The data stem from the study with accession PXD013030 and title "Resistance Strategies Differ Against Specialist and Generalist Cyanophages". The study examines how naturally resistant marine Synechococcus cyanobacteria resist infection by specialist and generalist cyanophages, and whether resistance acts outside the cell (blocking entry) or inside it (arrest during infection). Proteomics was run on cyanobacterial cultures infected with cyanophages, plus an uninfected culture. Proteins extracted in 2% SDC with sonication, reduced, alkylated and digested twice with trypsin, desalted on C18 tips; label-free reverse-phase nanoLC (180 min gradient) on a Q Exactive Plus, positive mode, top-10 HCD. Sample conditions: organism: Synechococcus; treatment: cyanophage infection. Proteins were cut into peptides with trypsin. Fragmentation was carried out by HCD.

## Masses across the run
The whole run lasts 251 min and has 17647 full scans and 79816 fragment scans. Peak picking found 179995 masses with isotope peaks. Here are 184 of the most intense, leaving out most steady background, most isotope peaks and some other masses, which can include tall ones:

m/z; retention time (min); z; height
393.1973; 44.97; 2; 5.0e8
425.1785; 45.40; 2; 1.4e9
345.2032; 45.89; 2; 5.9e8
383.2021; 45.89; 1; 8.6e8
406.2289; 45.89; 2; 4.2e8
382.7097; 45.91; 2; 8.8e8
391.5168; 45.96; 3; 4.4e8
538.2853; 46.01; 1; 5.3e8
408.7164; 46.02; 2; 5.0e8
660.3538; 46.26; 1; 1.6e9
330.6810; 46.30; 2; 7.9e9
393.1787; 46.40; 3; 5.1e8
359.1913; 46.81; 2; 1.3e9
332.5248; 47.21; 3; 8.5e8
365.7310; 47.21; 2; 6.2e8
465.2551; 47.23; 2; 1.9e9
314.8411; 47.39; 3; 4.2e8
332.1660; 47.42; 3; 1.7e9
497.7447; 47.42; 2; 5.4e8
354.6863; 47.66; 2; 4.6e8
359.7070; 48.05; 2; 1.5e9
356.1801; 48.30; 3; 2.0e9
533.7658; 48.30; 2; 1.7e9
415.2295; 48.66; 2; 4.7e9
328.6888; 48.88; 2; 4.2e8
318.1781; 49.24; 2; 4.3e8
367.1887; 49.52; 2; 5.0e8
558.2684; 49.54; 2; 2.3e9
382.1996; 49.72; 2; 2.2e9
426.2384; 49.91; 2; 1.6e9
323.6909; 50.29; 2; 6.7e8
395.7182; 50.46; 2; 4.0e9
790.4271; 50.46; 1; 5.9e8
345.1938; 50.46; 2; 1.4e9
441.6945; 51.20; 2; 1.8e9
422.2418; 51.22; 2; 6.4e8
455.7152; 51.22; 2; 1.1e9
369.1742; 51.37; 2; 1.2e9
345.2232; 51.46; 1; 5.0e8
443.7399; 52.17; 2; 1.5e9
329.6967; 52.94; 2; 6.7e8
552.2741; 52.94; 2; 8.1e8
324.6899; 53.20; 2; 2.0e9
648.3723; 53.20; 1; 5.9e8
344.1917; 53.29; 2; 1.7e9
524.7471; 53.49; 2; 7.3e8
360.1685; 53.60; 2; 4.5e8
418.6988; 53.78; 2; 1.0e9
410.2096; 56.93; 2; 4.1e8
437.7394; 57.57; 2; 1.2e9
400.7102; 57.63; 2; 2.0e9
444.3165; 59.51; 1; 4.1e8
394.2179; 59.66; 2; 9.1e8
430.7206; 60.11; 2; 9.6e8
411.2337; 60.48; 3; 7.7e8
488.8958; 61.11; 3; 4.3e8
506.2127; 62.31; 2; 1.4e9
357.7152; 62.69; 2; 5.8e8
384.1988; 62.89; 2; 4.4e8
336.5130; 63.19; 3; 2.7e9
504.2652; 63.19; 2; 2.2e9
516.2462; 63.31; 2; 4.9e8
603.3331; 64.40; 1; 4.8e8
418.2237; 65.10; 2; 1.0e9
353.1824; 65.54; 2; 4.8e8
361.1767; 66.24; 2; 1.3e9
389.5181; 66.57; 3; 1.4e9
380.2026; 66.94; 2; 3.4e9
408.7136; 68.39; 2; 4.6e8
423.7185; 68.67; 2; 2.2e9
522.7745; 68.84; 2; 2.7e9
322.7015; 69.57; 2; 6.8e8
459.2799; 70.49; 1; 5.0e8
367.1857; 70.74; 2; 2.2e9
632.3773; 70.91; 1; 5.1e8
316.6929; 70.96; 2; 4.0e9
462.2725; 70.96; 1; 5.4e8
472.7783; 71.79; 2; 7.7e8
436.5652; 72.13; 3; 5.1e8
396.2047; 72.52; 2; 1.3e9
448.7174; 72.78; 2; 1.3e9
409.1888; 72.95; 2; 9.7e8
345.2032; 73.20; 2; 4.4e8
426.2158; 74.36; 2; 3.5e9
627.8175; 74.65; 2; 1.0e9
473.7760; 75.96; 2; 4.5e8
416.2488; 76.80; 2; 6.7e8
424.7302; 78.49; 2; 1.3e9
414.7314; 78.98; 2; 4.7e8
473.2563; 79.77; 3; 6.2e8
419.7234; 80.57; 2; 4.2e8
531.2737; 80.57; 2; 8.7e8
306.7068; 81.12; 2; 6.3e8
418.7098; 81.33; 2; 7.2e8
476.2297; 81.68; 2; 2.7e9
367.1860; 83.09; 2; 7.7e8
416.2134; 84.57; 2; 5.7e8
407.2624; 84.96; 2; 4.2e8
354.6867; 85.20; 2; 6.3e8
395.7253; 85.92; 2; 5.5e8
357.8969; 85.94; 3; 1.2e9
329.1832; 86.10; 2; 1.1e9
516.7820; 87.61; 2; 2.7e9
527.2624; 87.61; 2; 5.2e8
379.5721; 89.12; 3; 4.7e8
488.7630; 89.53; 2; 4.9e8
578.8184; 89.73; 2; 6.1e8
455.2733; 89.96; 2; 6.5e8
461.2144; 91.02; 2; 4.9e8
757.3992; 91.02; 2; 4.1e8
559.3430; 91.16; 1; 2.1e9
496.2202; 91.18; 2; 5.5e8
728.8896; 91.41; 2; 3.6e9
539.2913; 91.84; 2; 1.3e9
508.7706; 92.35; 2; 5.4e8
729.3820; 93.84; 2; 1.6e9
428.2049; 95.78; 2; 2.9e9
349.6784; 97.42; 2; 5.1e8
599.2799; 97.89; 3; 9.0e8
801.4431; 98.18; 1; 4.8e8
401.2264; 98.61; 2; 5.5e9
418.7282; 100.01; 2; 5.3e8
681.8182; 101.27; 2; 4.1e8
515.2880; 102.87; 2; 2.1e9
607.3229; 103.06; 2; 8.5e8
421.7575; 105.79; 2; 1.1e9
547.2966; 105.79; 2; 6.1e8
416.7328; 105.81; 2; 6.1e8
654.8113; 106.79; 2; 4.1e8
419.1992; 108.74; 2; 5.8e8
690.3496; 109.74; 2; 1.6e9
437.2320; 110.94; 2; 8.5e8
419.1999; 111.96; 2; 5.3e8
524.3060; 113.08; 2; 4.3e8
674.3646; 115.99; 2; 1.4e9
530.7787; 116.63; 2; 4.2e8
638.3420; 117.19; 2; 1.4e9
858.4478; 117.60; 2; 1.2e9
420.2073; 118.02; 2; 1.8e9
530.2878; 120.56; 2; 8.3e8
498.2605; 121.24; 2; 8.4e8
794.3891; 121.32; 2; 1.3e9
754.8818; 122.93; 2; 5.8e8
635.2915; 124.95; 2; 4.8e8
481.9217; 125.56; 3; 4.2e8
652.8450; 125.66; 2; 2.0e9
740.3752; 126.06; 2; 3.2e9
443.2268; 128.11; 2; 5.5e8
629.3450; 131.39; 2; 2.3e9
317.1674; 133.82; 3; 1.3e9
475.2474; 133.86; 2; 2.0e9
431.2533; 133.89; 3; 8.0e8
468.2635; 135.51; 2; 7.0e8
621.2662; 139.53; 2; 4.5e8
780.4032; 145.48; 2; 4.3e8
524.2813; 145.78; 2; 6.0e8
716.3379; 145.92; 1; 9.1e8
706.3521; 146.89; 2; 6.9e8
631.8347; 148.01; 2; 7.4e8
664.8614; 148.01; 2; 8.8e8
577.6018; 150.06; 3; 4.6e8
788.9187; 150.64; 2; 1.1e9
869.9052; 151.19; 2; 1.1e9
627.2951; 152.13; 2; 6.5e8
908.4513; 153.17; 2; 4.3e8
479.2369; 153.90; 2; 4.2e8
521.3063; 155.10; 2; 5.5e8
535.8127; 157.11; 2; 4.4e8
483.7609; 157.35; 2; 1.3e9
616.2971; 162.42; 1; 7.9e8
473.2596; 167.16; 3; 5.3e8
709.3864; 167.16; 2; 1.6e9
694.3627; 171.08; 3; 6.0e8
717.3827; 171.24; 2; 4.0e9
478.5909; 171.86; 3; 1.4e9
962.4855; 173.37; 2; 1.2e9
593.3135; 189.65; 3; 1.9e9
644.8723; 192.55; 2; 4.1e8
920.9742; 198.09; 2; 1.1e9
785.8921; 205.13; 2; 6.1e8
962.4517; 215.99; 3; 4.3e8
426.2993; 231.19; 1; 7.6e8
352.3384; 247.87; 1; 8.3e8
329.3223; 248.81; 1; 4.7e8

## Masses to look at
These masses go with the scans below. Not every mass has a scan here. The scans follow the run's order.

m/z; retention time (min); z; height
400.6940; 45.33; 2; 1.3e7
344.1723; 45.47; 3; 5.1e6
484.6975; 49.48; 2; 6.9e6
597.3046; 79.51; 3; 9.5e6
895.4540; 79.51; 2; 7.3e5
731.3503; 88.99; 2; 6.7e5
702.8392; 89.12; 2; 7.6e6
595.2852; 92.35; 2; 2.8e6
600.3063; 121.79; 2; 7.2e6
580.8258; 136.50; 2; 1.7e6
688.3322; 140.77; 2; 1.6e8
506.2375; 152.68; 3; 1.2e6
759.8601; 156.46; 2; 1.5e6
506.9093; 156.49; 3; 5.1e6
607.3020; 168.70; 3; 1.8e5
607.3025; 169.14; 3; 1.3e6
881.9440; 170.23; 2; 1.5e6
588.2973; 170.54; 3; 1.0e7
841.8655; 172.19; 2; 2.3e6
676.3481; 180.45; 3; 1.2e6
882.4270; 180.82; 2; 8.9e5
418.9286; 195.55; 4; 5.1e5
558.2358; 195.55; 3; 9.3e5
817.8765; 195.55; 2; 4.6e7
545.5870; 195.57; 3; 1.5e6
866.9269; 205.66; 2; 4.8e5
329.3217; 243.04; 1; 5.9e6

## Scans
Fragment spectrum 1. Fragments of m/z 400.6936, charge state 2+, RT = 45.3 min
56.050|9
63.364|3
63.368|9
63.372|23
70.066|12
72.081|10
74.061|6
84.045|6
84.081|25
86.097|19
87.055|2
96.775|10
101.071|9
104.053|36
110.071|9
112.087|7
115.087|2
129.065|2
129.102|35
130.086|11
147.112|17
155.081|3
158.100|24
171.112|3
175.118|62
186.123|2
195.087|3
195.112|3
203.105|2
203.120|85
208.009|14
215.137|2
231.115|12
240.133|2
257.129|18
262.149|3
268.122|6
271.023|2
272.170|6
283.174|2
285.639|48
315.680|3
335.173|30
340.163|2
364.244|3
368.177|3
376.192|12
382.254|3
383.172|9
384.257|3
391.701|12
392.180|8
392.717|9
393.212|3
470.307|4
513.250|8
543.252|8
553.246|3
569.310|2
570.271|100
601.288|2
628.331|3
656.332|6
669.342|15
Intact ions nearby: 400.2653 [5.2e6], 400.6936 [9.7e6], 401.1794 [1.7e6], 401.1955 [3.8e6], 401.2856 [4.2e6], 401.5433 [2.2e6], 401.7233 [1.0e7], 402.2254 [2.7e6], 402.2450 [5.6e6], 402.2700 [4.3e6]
Proposed sequence: MVGHNSR, near certain
Interpreted peaks: y5 570.271; a2 203.120; y1 175.118; y5++ 285.639; imm(M) 104.053; y6++ 335.173; y4++ 257.129; y6 669.342; y3 376.192; b2 231.115; imm(V) 72.081; imm(H) 110.071; y4 513.250; precursor-NH3++ 392.180; imm(R-NH3) 112.087; internal-GH 195.087; y2 262.149; y5-NH3 553.246; imm(N) 87.055

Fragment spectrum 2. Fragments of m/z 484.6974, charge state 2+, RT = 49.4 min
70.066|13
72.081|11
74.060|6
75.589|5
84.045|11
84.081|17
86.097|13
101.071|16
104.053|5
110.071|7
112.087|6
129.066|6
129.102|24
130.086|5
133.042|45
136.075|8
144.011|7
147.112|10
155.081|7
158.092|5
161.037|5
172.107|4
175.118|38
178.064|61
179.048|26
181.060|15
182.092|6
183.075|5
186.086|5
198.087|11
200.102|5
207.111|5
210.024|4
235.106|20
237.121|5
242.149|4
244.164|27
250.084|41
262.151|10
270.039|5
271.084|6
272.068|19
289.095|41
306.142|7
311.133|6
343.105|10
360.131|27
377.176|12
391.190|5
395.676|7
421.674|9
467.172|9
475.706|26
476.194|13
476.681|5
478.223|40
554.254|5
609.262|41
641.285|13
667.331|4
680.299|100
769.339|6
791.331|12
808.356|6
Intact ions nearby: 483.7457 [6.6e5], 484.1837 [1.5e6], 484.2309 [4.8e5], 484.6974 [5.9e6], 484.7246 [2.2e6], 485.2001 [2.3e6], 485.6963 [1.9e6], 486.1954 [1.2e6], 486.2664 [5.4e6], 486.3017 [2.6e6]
Proposed sequence: C[Carbamidomethyl]QAMTSDR, near certain
Interpreted peaks: y6 680.299; a1 133.042; y5 609.262; b2 289.095; y4 478.223; y1 175.118; b3 360.131; b2-NH3 272.068; imm(Q) 101.071; y3 377.176; y7-NH3 791.331; imm(Q-NH3) 84.045; b3-NH3 343.105; y7-H2O++ 395.676; b2-H2O 271.084; y7 808.356; imm(T) 74.060; imm(R-NH3) 112.087; internal-QA 200.102; imm(M) 104.053; y1-NH3 158.092; internal-QA-CO 172.107

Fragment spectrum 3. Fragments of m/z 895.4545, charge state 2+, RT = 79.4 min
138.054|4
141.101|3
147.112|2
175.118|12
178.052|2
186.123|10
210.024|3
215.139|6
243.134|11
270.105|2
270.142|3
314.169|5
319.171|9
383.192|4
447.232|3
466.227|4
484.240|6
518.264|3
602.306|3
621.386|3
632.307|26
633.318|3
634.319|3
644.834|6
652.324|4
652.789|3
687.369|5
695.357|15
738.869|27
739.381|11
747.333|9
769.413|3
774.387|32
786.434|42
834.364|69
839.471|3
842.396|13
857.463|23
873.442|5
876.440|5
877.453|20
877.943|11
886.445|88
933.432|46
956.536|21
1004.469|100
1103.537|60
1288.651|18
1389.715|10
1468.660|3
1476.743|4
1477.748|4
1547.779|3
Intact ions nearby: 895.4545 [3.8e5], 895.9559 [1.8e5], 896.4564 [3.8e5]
Proposed sequence: ELASTK[Carbamidomethyl]VAVSDNAQGSR, very likely
Interpreted peaks: y10 1004.469; precursor-H2O++ 886.445; y8 834.364; y11 1103.537; y9 933.432; b7 786.434; y15++ 774.387; y14++ 738.869; y6 632.307; b8 857.463; b9 956.536; y12 1288.651; y13++ 695.357; y1 175.118; b2 243.134; y13 1389.715; y7 747.333; y3 319.171; y12++ 644.834; a2 215.139; b5-H2O 484.240; b6 687.369; b3 314.169; y14 M+1 1477.748; b4-H2O 383.192; y14 1476.743; y4 447.232; y5 518.264; y15 1547.779; b7-NH3 769.413

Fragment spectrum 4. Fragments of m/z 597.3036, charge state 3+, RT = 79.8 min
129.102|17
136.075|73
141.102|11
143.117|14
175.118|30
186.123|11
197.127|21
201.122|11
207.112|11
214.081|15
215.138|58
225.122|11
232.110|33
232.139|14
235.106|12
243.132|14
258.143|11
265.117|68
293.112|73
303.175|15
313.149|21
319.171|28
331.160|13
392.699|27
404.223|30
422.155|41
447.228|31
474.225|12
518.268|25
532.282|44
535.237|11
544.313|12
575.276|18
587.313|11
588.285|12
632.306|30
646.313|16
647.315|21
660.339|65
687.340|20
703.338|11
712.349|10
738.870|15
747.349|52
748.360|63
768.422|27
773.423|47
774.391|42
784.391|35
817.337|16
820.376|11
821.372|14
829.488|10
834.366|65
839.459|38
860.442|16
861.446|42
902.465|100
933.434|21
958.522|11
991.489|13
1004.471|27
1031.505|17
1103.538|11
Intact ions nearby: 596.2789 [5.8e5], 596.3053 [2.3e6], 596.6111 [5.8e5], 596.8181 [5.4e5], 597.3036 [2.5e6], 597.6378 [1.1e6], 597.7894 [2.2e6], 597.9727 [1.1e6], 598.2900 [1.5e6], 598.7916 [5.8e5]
Same neutral mass as scan 3, in a different charge state and at about the same time. Recurring here: that scan's y5, y6, y8, y9, y10, y11, y14++ and y15++.
Proposed sequence: ELASTK[Carbamidomethyl]VAVSDNAQGSR, likely
Interpreted peaks: y8 834.366; a2 215.138; y15++ 774.391; b8-H2O 839.459; y4 447.228; y6 632.306; y1 175.118; y3 319.171; b7-H2O 768.422; y10 1004.471; y5 518.268; y9 933.434; y8-NH3 817.337; y14++ 738.870; b2 243.132; b2-H2O 225.122; y11 1103.538; internal-AVS 258.143

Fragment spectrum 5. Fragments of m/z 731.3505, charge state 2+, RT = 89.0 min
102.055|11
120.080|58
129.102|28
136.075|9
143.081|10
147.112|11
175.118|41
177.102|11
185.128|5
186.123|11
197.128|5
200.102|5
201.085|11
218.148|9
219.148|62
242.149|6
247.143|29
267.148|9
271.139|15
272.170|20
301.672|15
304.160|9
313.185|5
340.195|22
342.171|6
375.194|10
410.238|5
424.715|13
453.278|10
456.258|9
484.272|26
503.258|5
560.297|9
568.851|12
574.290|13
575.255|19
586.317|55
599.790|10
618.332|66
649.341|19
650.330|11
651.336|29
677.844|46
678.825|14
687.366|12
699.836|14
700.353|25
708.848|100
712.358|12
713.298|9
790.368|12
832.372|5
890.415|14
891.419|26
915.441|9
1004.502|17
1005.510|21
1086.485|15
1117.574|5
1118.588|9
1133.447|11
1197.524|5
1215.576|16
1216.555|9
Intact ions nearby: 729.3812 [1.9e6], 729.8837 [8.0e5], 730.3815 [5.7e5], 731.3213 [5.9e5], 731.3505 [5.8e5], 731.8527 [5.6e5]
Proposed sequence: FVEGNSQNPGK[Carbamidomethyl]ID, long shot
Interpreted peaks: a2 219.148; imm(F) 120.080; y5 586.317; b2 247.143; y6 700.353; internal-PGK[Carbamidomethyl] 340.195; b11 1215.576; imm(E) 102.055; b11-NH3++ 599.790; internal-PGK[Carbamidomethyl]I 453.278; y8 915.441; y6-NH3++ 342.171

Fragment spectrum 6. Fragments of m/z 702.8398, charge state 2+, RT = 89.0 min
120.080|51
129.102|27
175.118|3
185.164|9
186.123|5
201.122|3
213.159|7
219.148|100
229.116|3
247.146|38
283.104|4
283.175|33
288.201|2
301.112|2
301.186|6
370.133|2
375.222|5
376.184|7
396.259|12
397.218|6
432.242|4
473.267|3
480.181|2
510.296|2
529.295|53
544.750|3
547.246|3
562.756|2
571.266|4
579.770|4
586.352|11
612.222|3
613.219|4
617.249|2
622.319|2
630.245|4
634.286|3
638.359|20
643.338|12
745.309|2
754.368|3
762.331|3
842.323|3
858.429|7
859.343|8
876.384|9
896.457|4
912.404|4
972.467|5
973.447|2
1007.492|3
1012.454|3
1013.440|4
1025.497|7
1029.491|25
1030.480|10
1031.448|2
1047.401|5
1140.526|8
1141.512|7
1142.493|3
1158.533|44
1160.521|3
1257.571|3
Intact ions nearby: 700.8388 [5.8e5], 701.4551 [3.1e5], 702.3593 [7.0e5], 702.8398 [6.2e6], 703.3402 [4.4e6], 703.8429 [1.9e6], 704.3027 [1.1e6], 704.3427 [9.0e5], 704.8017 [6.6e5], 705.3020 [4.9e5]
Proposed sequence: FVEGNSQNPGKID, near certain
Interpreted peaks: a2 219.148; y5 529.295; imm(F) 120.080; b11 1158.533; b2 247.146; internal-PGK 283.175; y10 1029.491; y6 643.338; internal-PGKI 396.259; b8 876.384; b11-H2O 1140.526; b8-NH3 859.343; b11-NH3 1141.512; b3 376.184; y8 858.429; internal-NPGK 397.218; y3 375.222; internal-GK 186.123; y9 972.467; b11++ 579.770; y4 432.242; b10-NH3 1013.440; b11-NH3++ 571.266; internal-EGN-H2O 283.104; y2-H2O 229.116; y7-NH3 754.368; b10-H2O 1012.454; b6 634.286; b5 547.246; b7 762.331; internal-EGN 301.112; b9 973.447; b7-NH3 745.309; b6-NH3 617.249

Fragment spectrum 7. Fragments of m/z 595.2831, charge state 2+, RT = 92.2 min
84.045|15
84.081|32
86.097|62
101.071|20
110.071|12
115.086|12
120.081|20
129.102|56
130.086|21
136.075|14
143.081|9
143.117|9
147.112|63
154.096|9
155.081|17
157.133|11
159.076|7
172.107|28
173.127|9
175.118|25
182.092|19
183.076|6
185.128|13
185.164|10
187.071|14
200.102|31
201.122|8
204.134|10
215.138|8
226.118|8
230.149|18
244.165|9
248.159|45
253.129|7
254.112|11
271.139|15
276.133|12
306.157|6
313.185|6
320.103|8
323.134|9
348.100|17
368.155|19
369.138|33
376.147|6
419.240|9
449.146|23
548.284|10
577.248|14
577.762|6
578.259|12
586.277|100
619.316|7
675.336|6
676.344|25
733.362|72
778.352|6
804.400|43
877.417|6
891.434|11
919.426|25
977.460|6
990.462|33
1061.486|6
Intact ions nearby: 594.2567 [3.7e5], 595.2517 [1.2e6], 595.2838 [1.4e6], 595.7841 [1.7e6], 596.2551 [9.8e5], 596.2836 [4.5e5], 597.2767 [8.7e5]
Proposed sequence: QAADAGGAELMR, near certain
Interpreted peaks: precursor-H2O++ 586.277; y7 733.362; imm(L/I) 86.097; y8 804.400; b4-NH3 369.138; y10 990.462; b2 200.102; a2 172.107; y1 175.118; y6 676.344; y9 919.426; a1 101.071; b4-H2O 368.155; b2-H2O 182.092; b3 271.139; imm(E-H2O) 84.045; internal-AD 187.071; internal-AA-CO 115.086; b3-NH3 254.112; y4 548.284; y3 419.240; internal-AA 143.081; b3-H2O 253.129; internal-AD-CO 159.076; y5 619.316; b2-NH3 183.076; y2 306.157

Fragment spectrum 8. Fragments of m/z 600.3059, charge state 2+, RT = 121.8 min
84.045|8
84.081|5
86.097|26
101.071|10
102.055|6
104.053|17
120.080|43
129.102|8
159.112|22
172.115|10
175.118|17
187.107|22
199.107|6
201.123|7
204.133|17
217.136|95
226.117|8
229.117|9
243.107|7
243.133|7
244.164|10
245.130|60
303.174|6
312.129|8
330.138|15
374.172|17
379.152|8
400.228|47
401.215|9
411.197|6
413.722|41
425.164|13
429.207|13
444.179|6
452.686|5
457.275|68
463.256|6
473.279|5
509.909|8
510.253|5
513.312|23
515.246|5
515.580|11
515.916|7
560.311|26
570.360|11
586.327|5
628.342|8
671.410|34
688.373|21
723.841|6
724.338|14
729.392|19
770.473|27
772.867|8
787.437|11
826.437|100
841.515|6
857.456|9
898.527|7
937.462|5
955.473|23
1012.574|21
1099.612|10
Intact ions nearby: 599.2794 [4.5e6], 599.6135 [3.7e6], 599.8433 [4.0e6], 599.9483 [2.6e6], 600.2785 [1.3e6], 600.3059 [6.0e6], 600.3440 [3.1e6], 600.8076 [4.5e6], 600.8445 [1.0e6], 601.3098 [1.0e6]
Proposed sequence: MLEPTDIPQR, near certain
Interpreted peaks: y7 826.437; a2 217.136; b2 245.130; y3 400.228; y7++ 413.722; imm(L/I) 86.097; y8 955.473; y4 513.312; y6 729.392; b3 374.172; y1 175.118; imm(M) 104.053; imm(Q) 101.071; internal-DI 229.117; imm(E-H2O) 84.045; y5 628.342; internal-PQ 226.117; internal-LE 243.133; internal-DI-CO 201.123; y2 303.174; imm(E) 102.055; internal-PT 199.107; y8-H2O 937.462

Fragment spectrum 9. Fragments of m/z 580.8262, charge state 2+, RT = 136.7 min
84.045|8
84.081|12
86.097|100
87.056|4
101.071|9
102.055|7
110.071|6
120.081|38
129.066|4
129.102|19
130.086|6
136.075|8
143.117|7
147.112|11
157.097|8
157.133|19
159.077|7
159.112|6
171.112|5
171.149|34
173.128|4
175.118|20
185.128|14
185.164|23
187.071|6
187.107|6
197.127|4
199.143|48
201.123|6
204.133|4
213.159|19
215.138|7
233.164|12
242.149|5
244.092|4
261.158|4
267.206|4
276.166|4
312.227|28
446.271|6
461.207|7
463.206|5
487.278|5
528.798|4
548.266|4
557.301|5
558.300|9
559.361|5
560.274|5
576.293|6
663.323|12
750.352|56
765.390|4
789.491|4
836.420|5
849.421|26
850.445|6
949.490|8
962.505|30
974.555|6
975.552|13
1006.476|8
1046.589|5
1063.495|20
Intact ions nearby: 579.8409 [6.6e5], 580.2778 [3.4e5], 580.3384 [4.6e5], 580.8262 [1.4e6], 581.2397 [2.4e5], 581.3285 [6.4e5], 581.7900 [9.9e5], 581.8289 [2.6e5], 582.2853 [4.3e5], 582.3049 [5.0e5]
Proposed sequence: VVLVSSLC[Carbamidomethyl]AGR, near certain
Interpreted peaks: imm(L/I) 86.097; y7 750.352; b2 199.143; a2 171.149; y9 962.505; b3 312.227; y8 849.421; internal-VL-CO 185.164; y1 175.118; internal-VL 213.159; y6 663.323; internal-AG-CO 101.071; internal-VS 187.107; y5 576.293; internal-VS-CO 159.112; internal-SL 201.123; y4 463.206; internal-SL-CO 173.128; internal-AG 129.066

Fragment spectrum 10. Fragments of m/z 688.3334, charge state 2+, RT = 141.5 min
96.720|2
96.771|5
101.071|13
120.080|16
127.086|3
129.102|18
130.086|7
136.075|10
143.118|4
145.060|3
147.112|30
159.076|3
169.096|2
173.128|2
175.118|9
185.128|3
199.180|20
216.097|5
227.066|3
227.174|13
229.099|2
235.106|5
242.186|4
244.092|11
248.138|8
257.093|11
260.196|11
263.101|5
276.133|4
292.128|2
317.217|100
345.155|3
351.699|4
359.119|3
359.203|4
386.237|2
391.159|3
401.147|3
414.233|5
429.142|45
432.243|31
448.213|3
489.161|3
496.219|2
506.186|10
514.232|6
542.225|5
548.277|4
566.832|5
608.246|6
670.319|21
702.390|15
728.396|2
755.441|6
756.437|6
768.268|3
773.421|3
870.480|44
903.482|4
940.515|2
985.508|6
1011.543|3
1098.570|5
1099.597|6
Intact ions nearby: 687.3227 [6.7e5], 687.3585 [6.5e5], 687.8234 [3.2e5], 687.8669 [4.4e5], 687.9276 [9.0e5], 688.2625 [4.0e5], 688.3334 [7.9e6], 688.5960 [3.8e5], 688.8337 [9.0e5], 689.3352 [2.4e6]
Proposed sequence: FDQDPAPFVSRP, near certain
Interpreted peaks: y8 870.480; imm(F) 120.080; y6 702.390; imm(Q) 101.071; b4 506.186; y9 985.508; b2 263.101; a2 235.106; y3 359.203; y10-H2O++ 548.277; y6++ 351.699; internal-DQD 359.119; y7 773.421; b3 391.159; b4-NH3 489.161

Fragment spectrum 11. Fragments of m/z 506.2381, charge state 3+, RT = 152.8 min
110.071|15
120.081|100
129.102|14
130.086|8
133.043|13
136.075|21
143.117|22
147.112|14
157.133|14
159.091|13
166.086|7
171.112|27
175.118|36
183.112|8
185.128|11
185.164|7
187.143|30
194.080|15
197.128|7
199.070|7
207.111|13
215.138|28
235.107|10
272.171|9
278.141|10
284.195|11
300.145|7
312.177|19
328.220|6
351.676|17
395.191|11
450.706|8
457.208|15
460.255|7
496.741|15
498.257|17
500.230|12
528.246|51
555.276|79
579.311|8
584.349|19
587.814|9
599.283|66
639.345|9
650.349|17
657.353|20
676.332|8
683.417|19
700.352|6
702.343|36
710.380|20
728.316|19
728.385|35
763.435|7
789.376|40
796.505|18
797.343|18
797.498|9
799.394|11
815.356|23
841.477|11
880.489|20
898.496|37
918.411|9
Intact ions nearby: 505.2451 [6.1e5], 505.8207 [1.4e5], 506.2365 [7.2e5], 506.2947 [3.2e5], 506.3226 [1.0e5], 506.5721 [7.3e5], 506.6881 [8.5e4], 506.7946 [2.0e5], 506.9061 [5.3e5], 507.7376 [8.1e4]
Proposed sequence: M[Oxidation]VVE[Dehydrated]AAESFGWHR, likely; alternatively M[Oxidation]VVEAAE[Dehydrated]SFGWHR, long shot
The fragments leave the site open.
Interpreted peaks under the best match: imm(F) 120.081; y4 555.276; b6 599.283; b5 528.246; y6 789.376; y1 175.118; y5 702.343; b8 815.356; y2 312.177; b8-H2O 797.343; y3 498.257; y5++ 351.676; imm(H) 110.071; b4 457.208; imm(W) 159.091; internal-SF-CO 207.111; precursor-H2O+++ 500.230; y6++ 395.191; y4++ 278.141; internal-SF 235.107; y7 918.411; b2-CH4SO 183.112; y12-H2O++ 676.332; y7-H2O++ 450.706

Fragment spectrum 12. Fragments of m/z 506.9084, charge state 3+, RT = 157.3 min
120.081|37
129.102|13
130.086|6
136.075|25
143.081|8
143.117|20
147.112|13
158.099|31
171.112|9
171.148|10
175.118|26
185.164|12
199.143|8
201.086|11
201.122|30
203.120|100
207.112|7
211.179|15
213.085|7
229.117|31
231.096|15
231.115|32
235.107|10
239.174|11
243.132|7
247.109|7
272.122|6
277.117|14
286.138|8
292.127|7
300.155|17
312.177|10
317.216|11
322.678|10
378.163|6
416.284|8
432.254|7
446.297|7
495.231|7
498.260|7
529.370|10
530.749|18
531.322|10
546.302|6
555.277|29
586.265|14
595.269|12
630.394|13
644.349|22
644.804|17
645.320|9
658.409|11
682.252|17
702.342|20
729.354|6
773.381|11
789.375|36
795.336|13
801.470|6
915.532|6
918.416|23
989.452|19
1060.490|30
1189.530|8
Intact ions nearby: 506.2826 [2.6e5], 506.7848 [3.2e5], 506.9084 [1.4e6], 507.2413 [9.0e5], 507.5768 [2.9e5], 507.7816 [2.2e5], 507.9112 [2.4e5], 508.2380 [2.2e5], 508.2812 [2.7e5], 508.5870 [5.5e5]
Proposed sequence: MVVEAAESFGWHR, near certain
Interpreted peaks: a2 203.120; imm(F) 120.081; y6 789.375; b2 231.115; internal-VE 229.117; internal-VE-CO 201.122; y9 1060.490; y4 555.277; y1 175.118; y7 918.416; y5 702.342; y8 989.452; y9++ 530.749; y11++ 644.804; internal-VEA 300.155; y10-H2O++ 586.265; y10++ 595.269; internal-EA 201.086; y2 312.177; internal-SF 235.107; internal-VV-CO 171.148; y10 1189.530; internal-AA 143.081; internal-VV 199.143; internal-SFG 292.127; y8++ 495.231; internal-SF-CO 207.112; y3 498.260; internal-EAA 272.122

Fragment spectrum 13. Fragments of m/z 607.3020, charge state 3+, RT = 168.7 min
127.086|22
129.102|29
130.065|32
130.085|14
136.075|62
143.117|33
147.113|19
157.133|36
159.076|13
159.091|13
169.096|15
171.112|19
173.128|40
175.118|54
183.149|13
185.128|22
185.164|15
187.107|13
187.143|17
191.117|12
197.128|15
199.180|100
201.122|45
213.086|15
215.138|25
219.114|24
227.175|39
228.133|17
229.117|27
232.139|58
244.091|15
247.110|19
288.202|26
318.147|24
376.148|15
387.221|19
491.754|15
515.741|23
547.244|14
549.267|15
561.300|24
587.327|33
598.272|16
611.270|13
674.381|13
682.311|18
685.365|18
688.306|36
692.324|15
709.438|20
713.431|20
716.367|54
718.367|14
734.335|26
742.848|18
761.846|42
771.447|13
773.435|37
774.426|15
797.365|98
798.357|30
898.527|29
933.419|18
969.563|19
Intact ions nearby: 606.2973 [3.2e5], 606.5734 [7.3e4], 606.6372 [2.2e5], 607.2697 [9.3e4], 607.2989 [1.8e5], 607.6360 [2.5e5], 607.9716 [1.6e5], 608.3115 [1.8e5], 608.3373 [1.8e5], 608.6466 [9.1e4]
Proposed sequence: LIAFYDDNH[Carbamidomethyl]ITIDGR, likely
Interpreted peaks: a2 199.180; y13++ 797.365; imm(Y) 136.075; y2 232.139; y1 175.118; y12++ 761.846; b2 227.175; y11++ 688.306; y5 561.300; y10-NH3++ 598.272; y9++ 549.267; y8++ 491.754; y6 674.381

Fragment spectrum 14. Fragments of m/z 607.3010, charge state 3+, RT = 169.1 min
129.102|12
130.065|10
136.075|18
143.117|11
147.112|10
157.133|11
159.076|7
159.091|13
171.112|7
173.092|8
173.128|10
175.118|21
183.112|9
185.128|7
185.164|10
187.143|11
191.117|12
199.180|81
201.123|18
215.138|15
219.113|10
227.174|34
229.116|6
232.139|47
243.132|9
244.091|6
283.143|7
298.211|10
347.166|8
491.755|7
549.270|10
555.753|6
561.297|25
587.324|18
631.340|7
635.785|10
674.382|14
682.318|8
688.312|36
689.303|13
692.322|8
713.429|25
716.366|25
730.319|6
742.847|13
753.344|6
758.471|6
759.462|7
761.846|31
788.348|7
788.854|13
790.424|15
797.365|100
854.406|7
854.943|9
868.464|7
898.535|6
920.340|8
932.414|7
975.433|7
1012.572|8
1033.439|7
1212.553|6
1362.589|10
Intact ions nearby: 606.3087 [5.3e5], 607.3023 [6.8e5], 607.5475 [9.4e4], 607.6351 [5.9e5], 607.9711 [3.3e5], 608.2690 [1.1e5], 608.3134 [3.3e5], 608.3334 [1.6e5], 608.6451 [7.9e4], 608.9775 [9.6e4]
Proposed sequence: LIAFYDDNH[Carbamidomethyl]ITIDGR, very likely
Interpreted peaks: y13++ 797.365; a2 199.180; y2 232.139; y11++ 688.312; b2 227.174; y12++ 761.846; y5 561.297; y1 175.118; imm(Y) 136.075; internal-ID-CO 201.123; internal-IT 215.138; y6 674.382; y13-NH3++ 788.854; internal-AF-CO 191.117; internal-IA-CO 157.133; internal-IT-CO 187.143; y9++ 549.270; internal-AF 219.113; b3 298.211; y3 347.166; internal-IA 185.128; y7 868.464; y8++ 491.755; y10 1212.553; internal-ID 229.116

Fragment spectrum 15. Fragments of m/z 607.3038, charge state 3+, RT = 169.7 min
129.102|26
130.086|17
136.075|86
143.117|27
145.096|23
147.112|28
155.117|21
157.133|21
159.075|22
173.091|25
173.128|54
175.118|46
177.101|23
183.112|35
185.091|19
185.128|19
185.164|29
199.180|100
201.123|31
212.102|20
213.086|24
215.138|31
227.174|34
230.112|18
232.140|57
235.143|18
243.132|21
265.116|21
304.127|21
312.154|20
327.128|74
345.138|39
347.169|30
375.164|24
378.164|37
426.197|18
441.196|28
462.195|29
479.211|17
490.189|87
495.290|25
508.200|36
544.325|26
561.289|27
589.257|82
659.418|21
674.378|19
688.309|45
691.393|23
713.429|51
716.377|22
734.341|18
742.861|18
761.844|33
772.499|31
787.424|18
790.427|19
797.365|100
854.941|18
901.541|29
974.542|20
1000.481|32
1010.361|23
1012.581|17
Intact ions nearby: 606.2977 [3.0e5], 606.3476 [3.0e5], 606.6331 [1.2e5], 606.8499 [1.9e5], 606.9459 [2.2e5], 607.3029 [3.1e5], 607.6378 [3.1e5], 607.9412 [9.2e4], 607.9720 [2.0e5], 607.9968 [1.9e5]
Proposed sequence: LIAFYDDNH[Carbamidomethyl]ITIDGR, toss-up; alternatively LIAFYDD[Carbamidomethyl]NHITIDGR, long shot; alternatively LIAFYD[Carbamidomethyl]DNHITIDGR, long shot
The fragments leave the site open.
Interpreted peaks under the best match: y13++ 797.365; a2 199.180; imm(Y) 136.075; y2 232.140; y1 175.118; y11++ 688.309; b2 227.174; y12++ 761.844; y3 347.169; y5 561.289; y6 674.378

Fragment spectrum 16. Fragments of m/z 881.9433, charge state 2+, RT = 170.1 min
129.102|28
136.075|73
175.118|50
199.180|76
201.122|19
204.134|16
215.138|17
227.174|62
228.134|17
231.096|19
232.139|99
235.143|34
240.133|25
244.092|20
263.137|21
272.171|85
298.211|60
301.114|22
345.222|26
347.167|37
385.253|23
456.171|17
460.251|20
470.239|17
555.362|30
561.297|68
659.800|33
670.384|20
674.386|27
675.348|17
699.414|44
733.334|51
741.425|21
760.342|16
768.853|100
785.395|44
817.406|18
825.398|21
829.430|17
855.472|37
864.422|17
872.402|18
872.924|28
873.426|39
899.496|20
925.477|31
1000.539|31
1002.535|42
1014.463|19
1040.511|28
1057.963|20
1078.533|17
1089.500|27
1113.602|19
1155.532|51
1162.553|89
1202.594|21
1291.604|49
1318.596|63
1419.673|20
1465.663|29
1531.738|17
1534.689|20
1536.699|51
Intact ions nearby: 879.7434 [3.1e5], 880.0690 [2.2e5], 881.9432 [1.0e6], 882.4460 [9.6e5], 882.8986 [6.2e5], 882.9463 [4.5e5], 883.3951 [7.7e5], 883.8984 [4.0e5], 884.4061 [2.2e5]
Against scan 14, this peptide measures about 57.01 Da lighter. The peaks in common include scan 14's b2, b3, y1, y2, y3, y5 and y6. Shifted by that mass, divided by the ion's charge: scan 14's y10 to 1155.532, y11++ to 659.800, y12++ to 733.334, y13++ to 768.853.
Proposed sequence: LIAFYDDNHITIDGR, near certain
Interpreted peaks: y13++ 768.853; y2 232.139; a2 199.180; imm(Y) 136.075; y5 561.297; y11 1318.596; b2 227.174; b3 298.211; y12++ 733.334; y13 1536.699; y10 1155.532; y1 175.118; precursor-NH3++ 873.426; y3 347.167; y11++ 659.800; y8 925.477; y12 1465.663; y9 1040.511; precursor-H2O++ 872.924; y6 674.386; b9 1089.500; y14++ 825.398; y4 460.251; internal-IT 215.138; b13 1531.738; y13-NH3++ 760.342

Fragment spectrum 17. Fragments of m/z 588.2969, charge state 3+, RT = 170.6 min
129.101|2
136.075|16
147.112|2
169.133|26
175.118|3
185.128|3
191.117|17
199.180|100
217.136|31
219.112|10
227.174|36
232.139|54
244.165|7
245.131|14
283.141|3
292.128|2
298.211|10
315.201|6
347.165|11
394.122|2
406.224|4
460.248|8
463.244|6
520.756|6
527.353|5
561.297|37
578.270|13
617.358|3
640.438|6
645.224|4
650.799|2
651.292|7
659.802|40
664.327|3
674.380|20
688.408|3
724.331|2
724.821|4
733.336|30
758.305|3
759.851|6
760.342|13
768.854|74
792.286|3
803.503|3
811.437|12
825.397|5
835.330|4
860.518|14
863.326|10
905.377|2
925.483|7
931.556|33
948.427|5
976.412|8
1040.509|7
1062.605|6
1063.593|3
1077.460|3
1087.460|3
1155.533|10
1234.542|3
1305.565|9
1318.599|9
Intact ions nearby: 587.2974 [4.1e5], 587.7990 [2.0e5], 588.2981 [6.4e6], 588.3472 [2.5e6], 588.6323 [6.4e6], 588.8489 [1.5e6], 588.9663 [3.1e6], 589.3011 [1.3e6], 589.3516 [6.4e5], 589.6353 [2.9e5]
Same neutral mass as scan 16, at another charge and at about the same time. Recurring here: that scan's y8, y9, y10, y11, y11++, y12++, y13++ and y14++.
Proposed sequence: LIAFYDDNHITIDGR, near certain
Interpreted peaks: a2 199.180; y13++ 768.854; y2 232.139; y11++ 659.802; y5 561.297; b2 227.174; y12++ 733.336; y6 674.380; internal-AF-CO 191.117; imm(Y) 136.075; y10++ 578.270; y13-NH3++ 760.342; y7 811.437; y3 347.165; y10 1155.533; internal-AF 219.112; b3 298.211; y11 1318.599; y4 460.248; y11-NH3++ 651.292; y9 1040.509; y8 925.483; y8++ 463.244; y13-H2O++ 759.851; y9++ 520.756; y14++ 825.397; y7++ 406.224; y12-NH3++ 724.821; y1 175.118; internal-IA 185.128; internal-YDD 394.122; y12-H2O++ 724.331; y11-H2O++ 650.799

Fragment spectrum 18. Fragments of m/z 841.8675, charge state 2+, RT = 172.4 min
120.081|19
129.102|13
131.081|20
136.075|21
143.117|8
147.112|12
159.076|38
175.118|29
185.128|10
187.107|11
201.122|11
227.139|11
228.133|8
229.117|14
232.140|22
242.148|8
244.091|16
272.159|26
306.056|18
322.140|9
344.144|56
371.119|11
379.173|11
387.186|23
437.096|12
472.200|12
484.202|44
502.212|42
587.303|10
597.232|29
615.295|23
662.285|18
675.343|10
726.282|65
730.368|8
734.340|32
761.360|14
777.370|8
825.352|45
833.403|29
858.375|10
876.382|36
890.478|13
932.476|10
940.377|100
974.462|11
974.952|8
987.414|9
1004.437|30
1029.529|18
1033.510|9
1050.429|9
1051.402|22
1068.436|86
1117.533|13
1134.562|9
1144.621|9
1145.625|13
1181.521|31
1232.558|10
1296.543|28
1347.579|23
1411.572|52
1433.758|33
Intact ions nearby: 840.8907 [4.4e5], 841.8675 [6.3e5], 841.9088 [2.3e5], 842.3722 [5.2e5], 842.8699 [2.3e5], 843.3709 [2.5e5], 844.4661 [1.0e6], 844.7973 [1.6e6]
Proposed sequence: SAIDDLQDVEW[Dioxidation]M[Oxidation]GR, very likely
Interpreted peaks: y7 940.377; y8 1068.436; y5 726.282; internal-IDD 344.144; y11 1411.572; y6 825.352; b5-H2O 484.202; b5 502.212; b2 159.076; y7-CH4SO 876.382; y9 1181.521; y8-CH4SO 1004.437; y1 175.118; y10 1296.543; b3 272.159; b6 615.295; b4 387.186; y11-CH4SO 1347.579; y8-NH3 1051.402; y2 232.140; a2 131.081; y5-CH4SO 662.285; internal-QD 244.091; internal-ID 229.117; internal-DDLQ 472.200; internal-ID-CO 201.122; y3 379.173; b8 858.375; a6 587.303; internal-AI 185.128; y8-H2O 1050.429; internal-LQ 242.148

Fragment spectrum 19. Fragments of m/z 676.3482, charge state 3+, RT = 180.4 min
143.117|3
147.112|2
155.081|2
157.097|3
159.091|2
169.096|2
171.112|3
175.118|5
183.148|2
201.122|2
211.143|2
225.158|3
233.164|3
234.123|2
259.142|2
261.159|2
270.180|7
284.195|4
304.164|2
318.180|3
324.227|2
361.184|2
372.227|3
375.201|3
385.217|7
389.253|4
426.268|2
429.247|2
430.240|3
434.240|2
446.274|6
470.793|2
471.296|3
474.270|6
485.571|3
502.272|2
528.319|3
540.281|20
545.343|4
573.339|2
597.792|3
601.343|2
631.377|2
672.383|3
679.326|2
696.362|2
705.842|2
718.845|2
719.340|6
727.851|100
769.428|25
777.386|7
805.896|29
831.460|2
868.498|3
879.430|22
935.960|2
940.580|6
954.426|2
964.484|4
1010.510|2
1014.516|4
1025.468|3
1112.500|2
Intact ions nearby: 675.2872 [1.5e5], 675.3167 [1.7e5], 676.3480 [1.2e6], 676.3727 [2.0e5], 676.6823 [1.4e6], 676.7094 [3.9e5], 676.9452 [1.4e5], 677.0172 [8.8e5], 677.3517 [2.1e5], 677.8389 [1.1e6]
Proposed sequence: VGLFGVPYDGTTSFRPGTR, near certain
Interpreted peaks: y13++ 727.851; y15++ 805.896; y16++ 879.430; y10++ 540.281; y14++ 777.386; b3 270.180; a5 446.274; y13-NH3++ 719.340; b5 474.270; y1 175.118; a6 545.343; y18++ 964.484; y4 430.240; internal-GLF 318.180; internal-GLFG 375.201; b2 157.097; y11++ 597.792; internal-GL-CO 143.117; internal-GL 171.112; internal-LF-CO 233.164; y12++ 679.326; b6 573.339; internal-FGV 304.164; internal-LF 261.159; internal-PG 155.081; y13-H2O++ 718.845; y2-NH3 259.142

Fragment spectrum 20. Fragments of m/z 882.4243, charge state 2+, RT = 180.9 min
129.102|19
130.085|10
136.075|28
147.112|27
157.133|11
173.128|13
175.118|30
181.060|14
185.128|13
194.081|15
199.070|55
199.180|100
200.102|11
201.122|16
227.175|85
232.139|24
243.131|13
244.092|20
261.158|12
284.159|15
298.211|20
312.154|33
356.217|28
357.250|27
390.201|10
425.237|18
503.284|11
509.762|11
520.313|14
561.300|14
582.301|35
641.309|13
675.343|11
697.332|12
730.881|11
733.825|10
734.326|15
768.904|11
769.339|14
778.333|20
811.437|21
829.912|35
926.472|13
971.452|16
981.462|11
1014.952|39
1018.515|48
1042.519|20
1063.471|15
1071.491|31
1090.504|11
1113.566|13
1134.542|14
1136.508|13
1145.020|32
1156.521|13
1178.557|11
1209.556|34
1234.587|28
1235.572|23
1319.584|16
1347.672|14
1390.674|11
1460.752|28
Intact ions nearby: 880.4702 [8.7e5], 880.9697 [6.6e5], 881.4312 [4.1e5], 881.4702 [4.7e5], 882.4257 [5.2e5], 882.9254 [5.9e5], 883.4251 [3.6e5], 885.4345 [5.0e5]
Compared with scan 16, this peptide measures about 0.96 Da heavier. Shared peaks include scan 16's b2, b3, y1, y2 and y5. Moved by the same mass, divided by the ion's charge: that scan's y11 to 1319.584, y12++ to 733.825, y13++ to 769.339.
Proposed sequence: LIAFYDDN[Deamidated]HITIDGR, very likely
Interpreted peaks: a2 199.180; b2 227.175; y1 175.118; imm(Y) 136.075; y2 232.139; y7 811.437; b3 298.211; y11 1319.584; y12++ M+1 734.326; y13++ 769.339; y5 561.300; y8 926.472; y10 1156.521; y12++ 733.825

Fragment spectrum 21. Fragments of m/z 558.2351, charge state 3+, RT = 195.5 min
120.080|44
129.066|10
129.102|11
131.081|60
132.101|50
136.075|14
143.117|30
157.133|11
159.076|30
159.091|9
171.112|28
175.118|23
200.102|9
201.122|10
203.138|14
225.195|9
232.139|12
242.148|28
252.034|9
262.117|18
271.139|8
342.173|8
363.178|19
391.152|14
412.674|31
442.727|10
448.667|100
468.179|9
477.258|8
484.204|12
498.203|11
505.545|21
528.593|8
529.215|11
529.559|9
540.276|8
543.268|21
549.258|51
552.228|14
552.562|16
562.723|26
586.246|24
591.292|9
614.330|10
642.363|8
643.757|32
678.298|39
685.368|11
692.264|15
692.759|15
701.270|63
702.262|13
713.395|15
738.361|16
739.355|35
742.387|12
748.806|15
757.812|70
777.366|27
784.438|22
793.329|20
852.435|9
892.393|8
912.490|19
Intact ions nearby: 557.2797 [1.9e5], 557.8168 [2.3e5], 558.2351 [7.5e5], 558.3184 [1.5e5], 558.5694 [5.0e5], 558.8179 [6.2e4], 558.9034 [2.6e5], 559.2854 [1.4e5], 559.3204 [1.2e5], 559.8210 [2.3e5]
Relative to scan 18, the neutral mass is about 10.04 Da lighter. Recurring here: scan 18's b2, y1 and y2.
Proposed sequence: SAIDDLQDVEWMGR, carrying a calcium ion in place of two protons (+37.947 Da) at an undetermined site, very likely
Interpreted peaks: y12++ 757.812; y11++ 701.270; a2 131.081; y4 549.258; y5 678.298; y10++ 643.757; b2 159.076; internal-LQ 242.148; y6 777.366; y9++ 586.246; y1 175.118; y12+++ 505.545; y13++ 793.329; y3 363.178; precursor-NH3+++ 552.562; y12-H2O++ 748.806; y11-NH3++ 692.759; y11-H2O++ 692.264; precursor-H2O+++ 552.228; y2 232.139; b5-H2O 484.204; imm(W) 159.091

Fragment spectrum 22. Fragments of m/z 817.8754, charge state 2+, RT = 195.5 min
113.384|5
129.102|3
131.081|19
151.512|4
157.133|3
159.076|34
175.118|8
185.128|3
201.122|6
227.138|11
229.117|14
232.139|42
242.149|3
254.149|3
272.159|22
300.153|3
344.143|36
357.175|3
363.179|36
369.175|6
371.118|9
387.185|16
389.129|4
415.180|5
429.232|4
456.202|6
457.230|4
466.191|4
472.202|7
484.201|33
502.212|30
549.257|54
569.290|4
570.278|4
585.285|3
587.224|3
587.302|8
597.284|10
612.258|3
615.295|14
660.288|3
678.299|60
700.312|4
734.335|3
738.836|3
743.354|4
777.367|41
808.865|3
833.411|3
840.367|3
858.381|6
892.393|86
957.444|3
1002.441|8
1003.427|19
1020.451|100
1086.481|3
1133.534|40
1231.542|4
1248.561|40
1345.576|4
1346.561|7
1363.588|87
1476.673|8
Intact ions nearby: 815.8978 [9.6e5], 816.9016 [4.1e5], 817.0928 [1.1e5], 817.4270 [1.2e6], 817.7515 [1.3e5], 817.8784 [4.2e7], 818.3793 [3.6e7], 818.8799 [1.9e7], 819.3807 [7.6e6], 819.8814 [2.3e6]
Compared with scan 21, this peptide measures about 37.95 Da lighter. The peaks in common include scan 21's b2, y1, y2, y3, y4, y5 and y6. Shifted by that mass, divided by the ion's charge: scan 21's y12++ to 738.836.
Proposed sequence: SAIDDLQDVEWMGR, near certain
Interpreted peaks: y8 1020.451; y11 1363.588; y7 892.393; y5 678.299; y4 549.257; y2 232.139; y6 777.367; y10 1248.561; y9 1133.534; internal-IDD 344.143; y3 363.179; b2 159.076; b5-H2O 484.201; b5 502.212; b3 272.159; a2 131.081; y8-NH3 1003.427; b4 387.185; internal-ID 229.117; b6 615.295; b6-H2O 597.284; a6 587.302; y8-H2O 1002.441; y12 1476.673; y1 175.118; y11-NH3 1346.561; internal-DDLQ 472.202; b8 858.381; b4-H2O 369.175; internal-ID-CO 201.122; internal-AIDD 415.180; internal-IDDL 457.230; b7 743.354; y11-H2O 1345.576; y10-NH3 1231.542; internal-AID 300.153; internal-DLQ 357.175; b9 957.444; internal-AI 185.128; b3-H2O 254.149; y12++ 738.836; y5-H2O 660.288; b10 1086.481; b8-H2O 840.367; internal-AI-CO 157.133; internal-LQ 242.149; precursor-H2O++ 808.865

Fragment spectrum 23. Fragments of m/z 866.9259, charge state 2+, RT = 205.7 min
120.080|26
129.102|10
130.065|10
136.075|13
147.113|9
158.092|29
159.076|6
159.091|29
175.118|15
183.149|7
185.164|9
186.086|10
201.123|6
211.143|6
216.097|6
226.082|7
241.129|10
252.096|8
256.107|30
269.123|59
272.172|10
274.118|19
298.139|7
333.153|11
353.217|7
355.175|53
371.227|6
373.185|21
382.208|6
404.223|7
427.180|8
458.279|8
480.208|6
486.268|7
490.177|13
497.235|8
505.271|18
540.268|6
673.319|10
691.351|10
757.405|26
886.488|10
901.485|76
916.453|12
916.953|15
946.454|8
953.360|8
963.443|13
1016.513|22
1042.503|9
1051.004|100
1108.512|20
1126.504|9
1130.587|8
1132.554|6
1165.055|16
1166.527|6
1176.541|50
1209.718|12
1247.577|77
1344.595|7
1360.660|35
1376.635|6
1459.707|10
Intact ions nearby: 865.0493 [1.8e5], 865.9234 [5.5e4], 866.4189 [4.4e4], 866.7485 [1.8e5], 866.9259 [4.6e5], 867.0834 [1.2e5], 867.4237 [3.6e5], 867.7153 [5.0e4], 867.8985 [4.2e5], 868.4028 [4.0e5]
Proposed sequence: WSVIAC[Carbamidomethyl]DPLWTASAR, near certain
Interpreted peaks: y11 1247.577; y8 901.485; b3-H2O 355.175; y10 1176.541; y12 1360.660; b2-H2O 256.107; y1-NH3 158.092; imm(W) 159.091; y9 1016.513; b3 373.185; b2 274.118; y5 505.271; y1 175.118; y6 691.351; b9 1042.503; internal-PL-CO 183.149; b4 486.268; y4 404.223; internal-PL 211.143; internal-SVIA 371.227; internal-AS 159.076

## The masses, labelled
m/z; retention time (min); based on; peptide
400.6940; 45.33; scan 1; MVGHNSR
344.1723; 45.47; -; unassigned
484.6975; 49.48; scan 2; C[Carbamidomethyl]QAMTSDR
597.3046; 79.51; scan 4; ELASTK[Carbamidomethyl]VAVSDNAQGSR (uncertain)
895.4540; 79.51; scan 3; ELASTK[Carbamidomethyl]VAVSDNAQGSR
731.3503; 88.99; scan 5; FVEGNSQNPGK[Carbamidomethyl]ID (only a guess)
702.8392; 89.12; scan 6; FVEGNSQNPGKID
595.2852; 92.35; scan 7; QAADAGGAELMR
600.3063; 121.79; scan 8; MLEPTDIPQR
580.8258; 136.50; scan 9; VVLVSSLC[Carbamidomethyl]AGR
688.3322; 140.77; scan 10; FDQDPAPFVSRP
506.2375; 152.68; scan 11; M[Oxidation]VVE[Dehydrated]AAESFGWHR (site uncertain)
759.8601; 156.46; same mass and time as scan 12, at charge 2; MVVEAAESFGWHR
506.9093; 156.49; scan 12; MVVEAAESFGWHR
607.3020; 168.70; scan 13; LIAFYDDNH[Carbamidomethyl]ITIDGR (uncertain)
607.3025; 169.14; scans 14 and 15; LIAFYDDNH[Carbamidomethyl]ITIDGR
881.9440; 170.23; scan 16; LIAFYDDNHITIDGR
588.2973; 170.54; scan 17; LIAFYDDNHITIDGR
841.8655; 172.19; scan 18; SAIDDLQDVEW[Dioxidation]M[Oxidation]GR
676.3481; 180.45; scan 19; VGLFGVPYDGTTSFRPGTR
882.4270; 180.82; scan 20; LIAFYDDN[Deamidated]HITIDGR
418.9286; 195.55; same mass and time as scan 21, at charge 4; SAIDDLQDVEWMGR, carrying a calcium ion in place of two protons (+37.947 Da) at an undetermined site
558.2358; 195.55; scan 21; SAIDDLQDVEWMGR plus a calcium ion in place of two protons (+37.947 Da), site not determined
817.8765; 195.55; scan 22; SAIDDLQDVEWMGR
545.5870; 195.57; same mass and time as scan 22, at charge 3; SAIDDLQDVEWMGR
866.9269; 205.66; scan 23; WSVIAC[Carbamidomethyl]DPLWTASAR
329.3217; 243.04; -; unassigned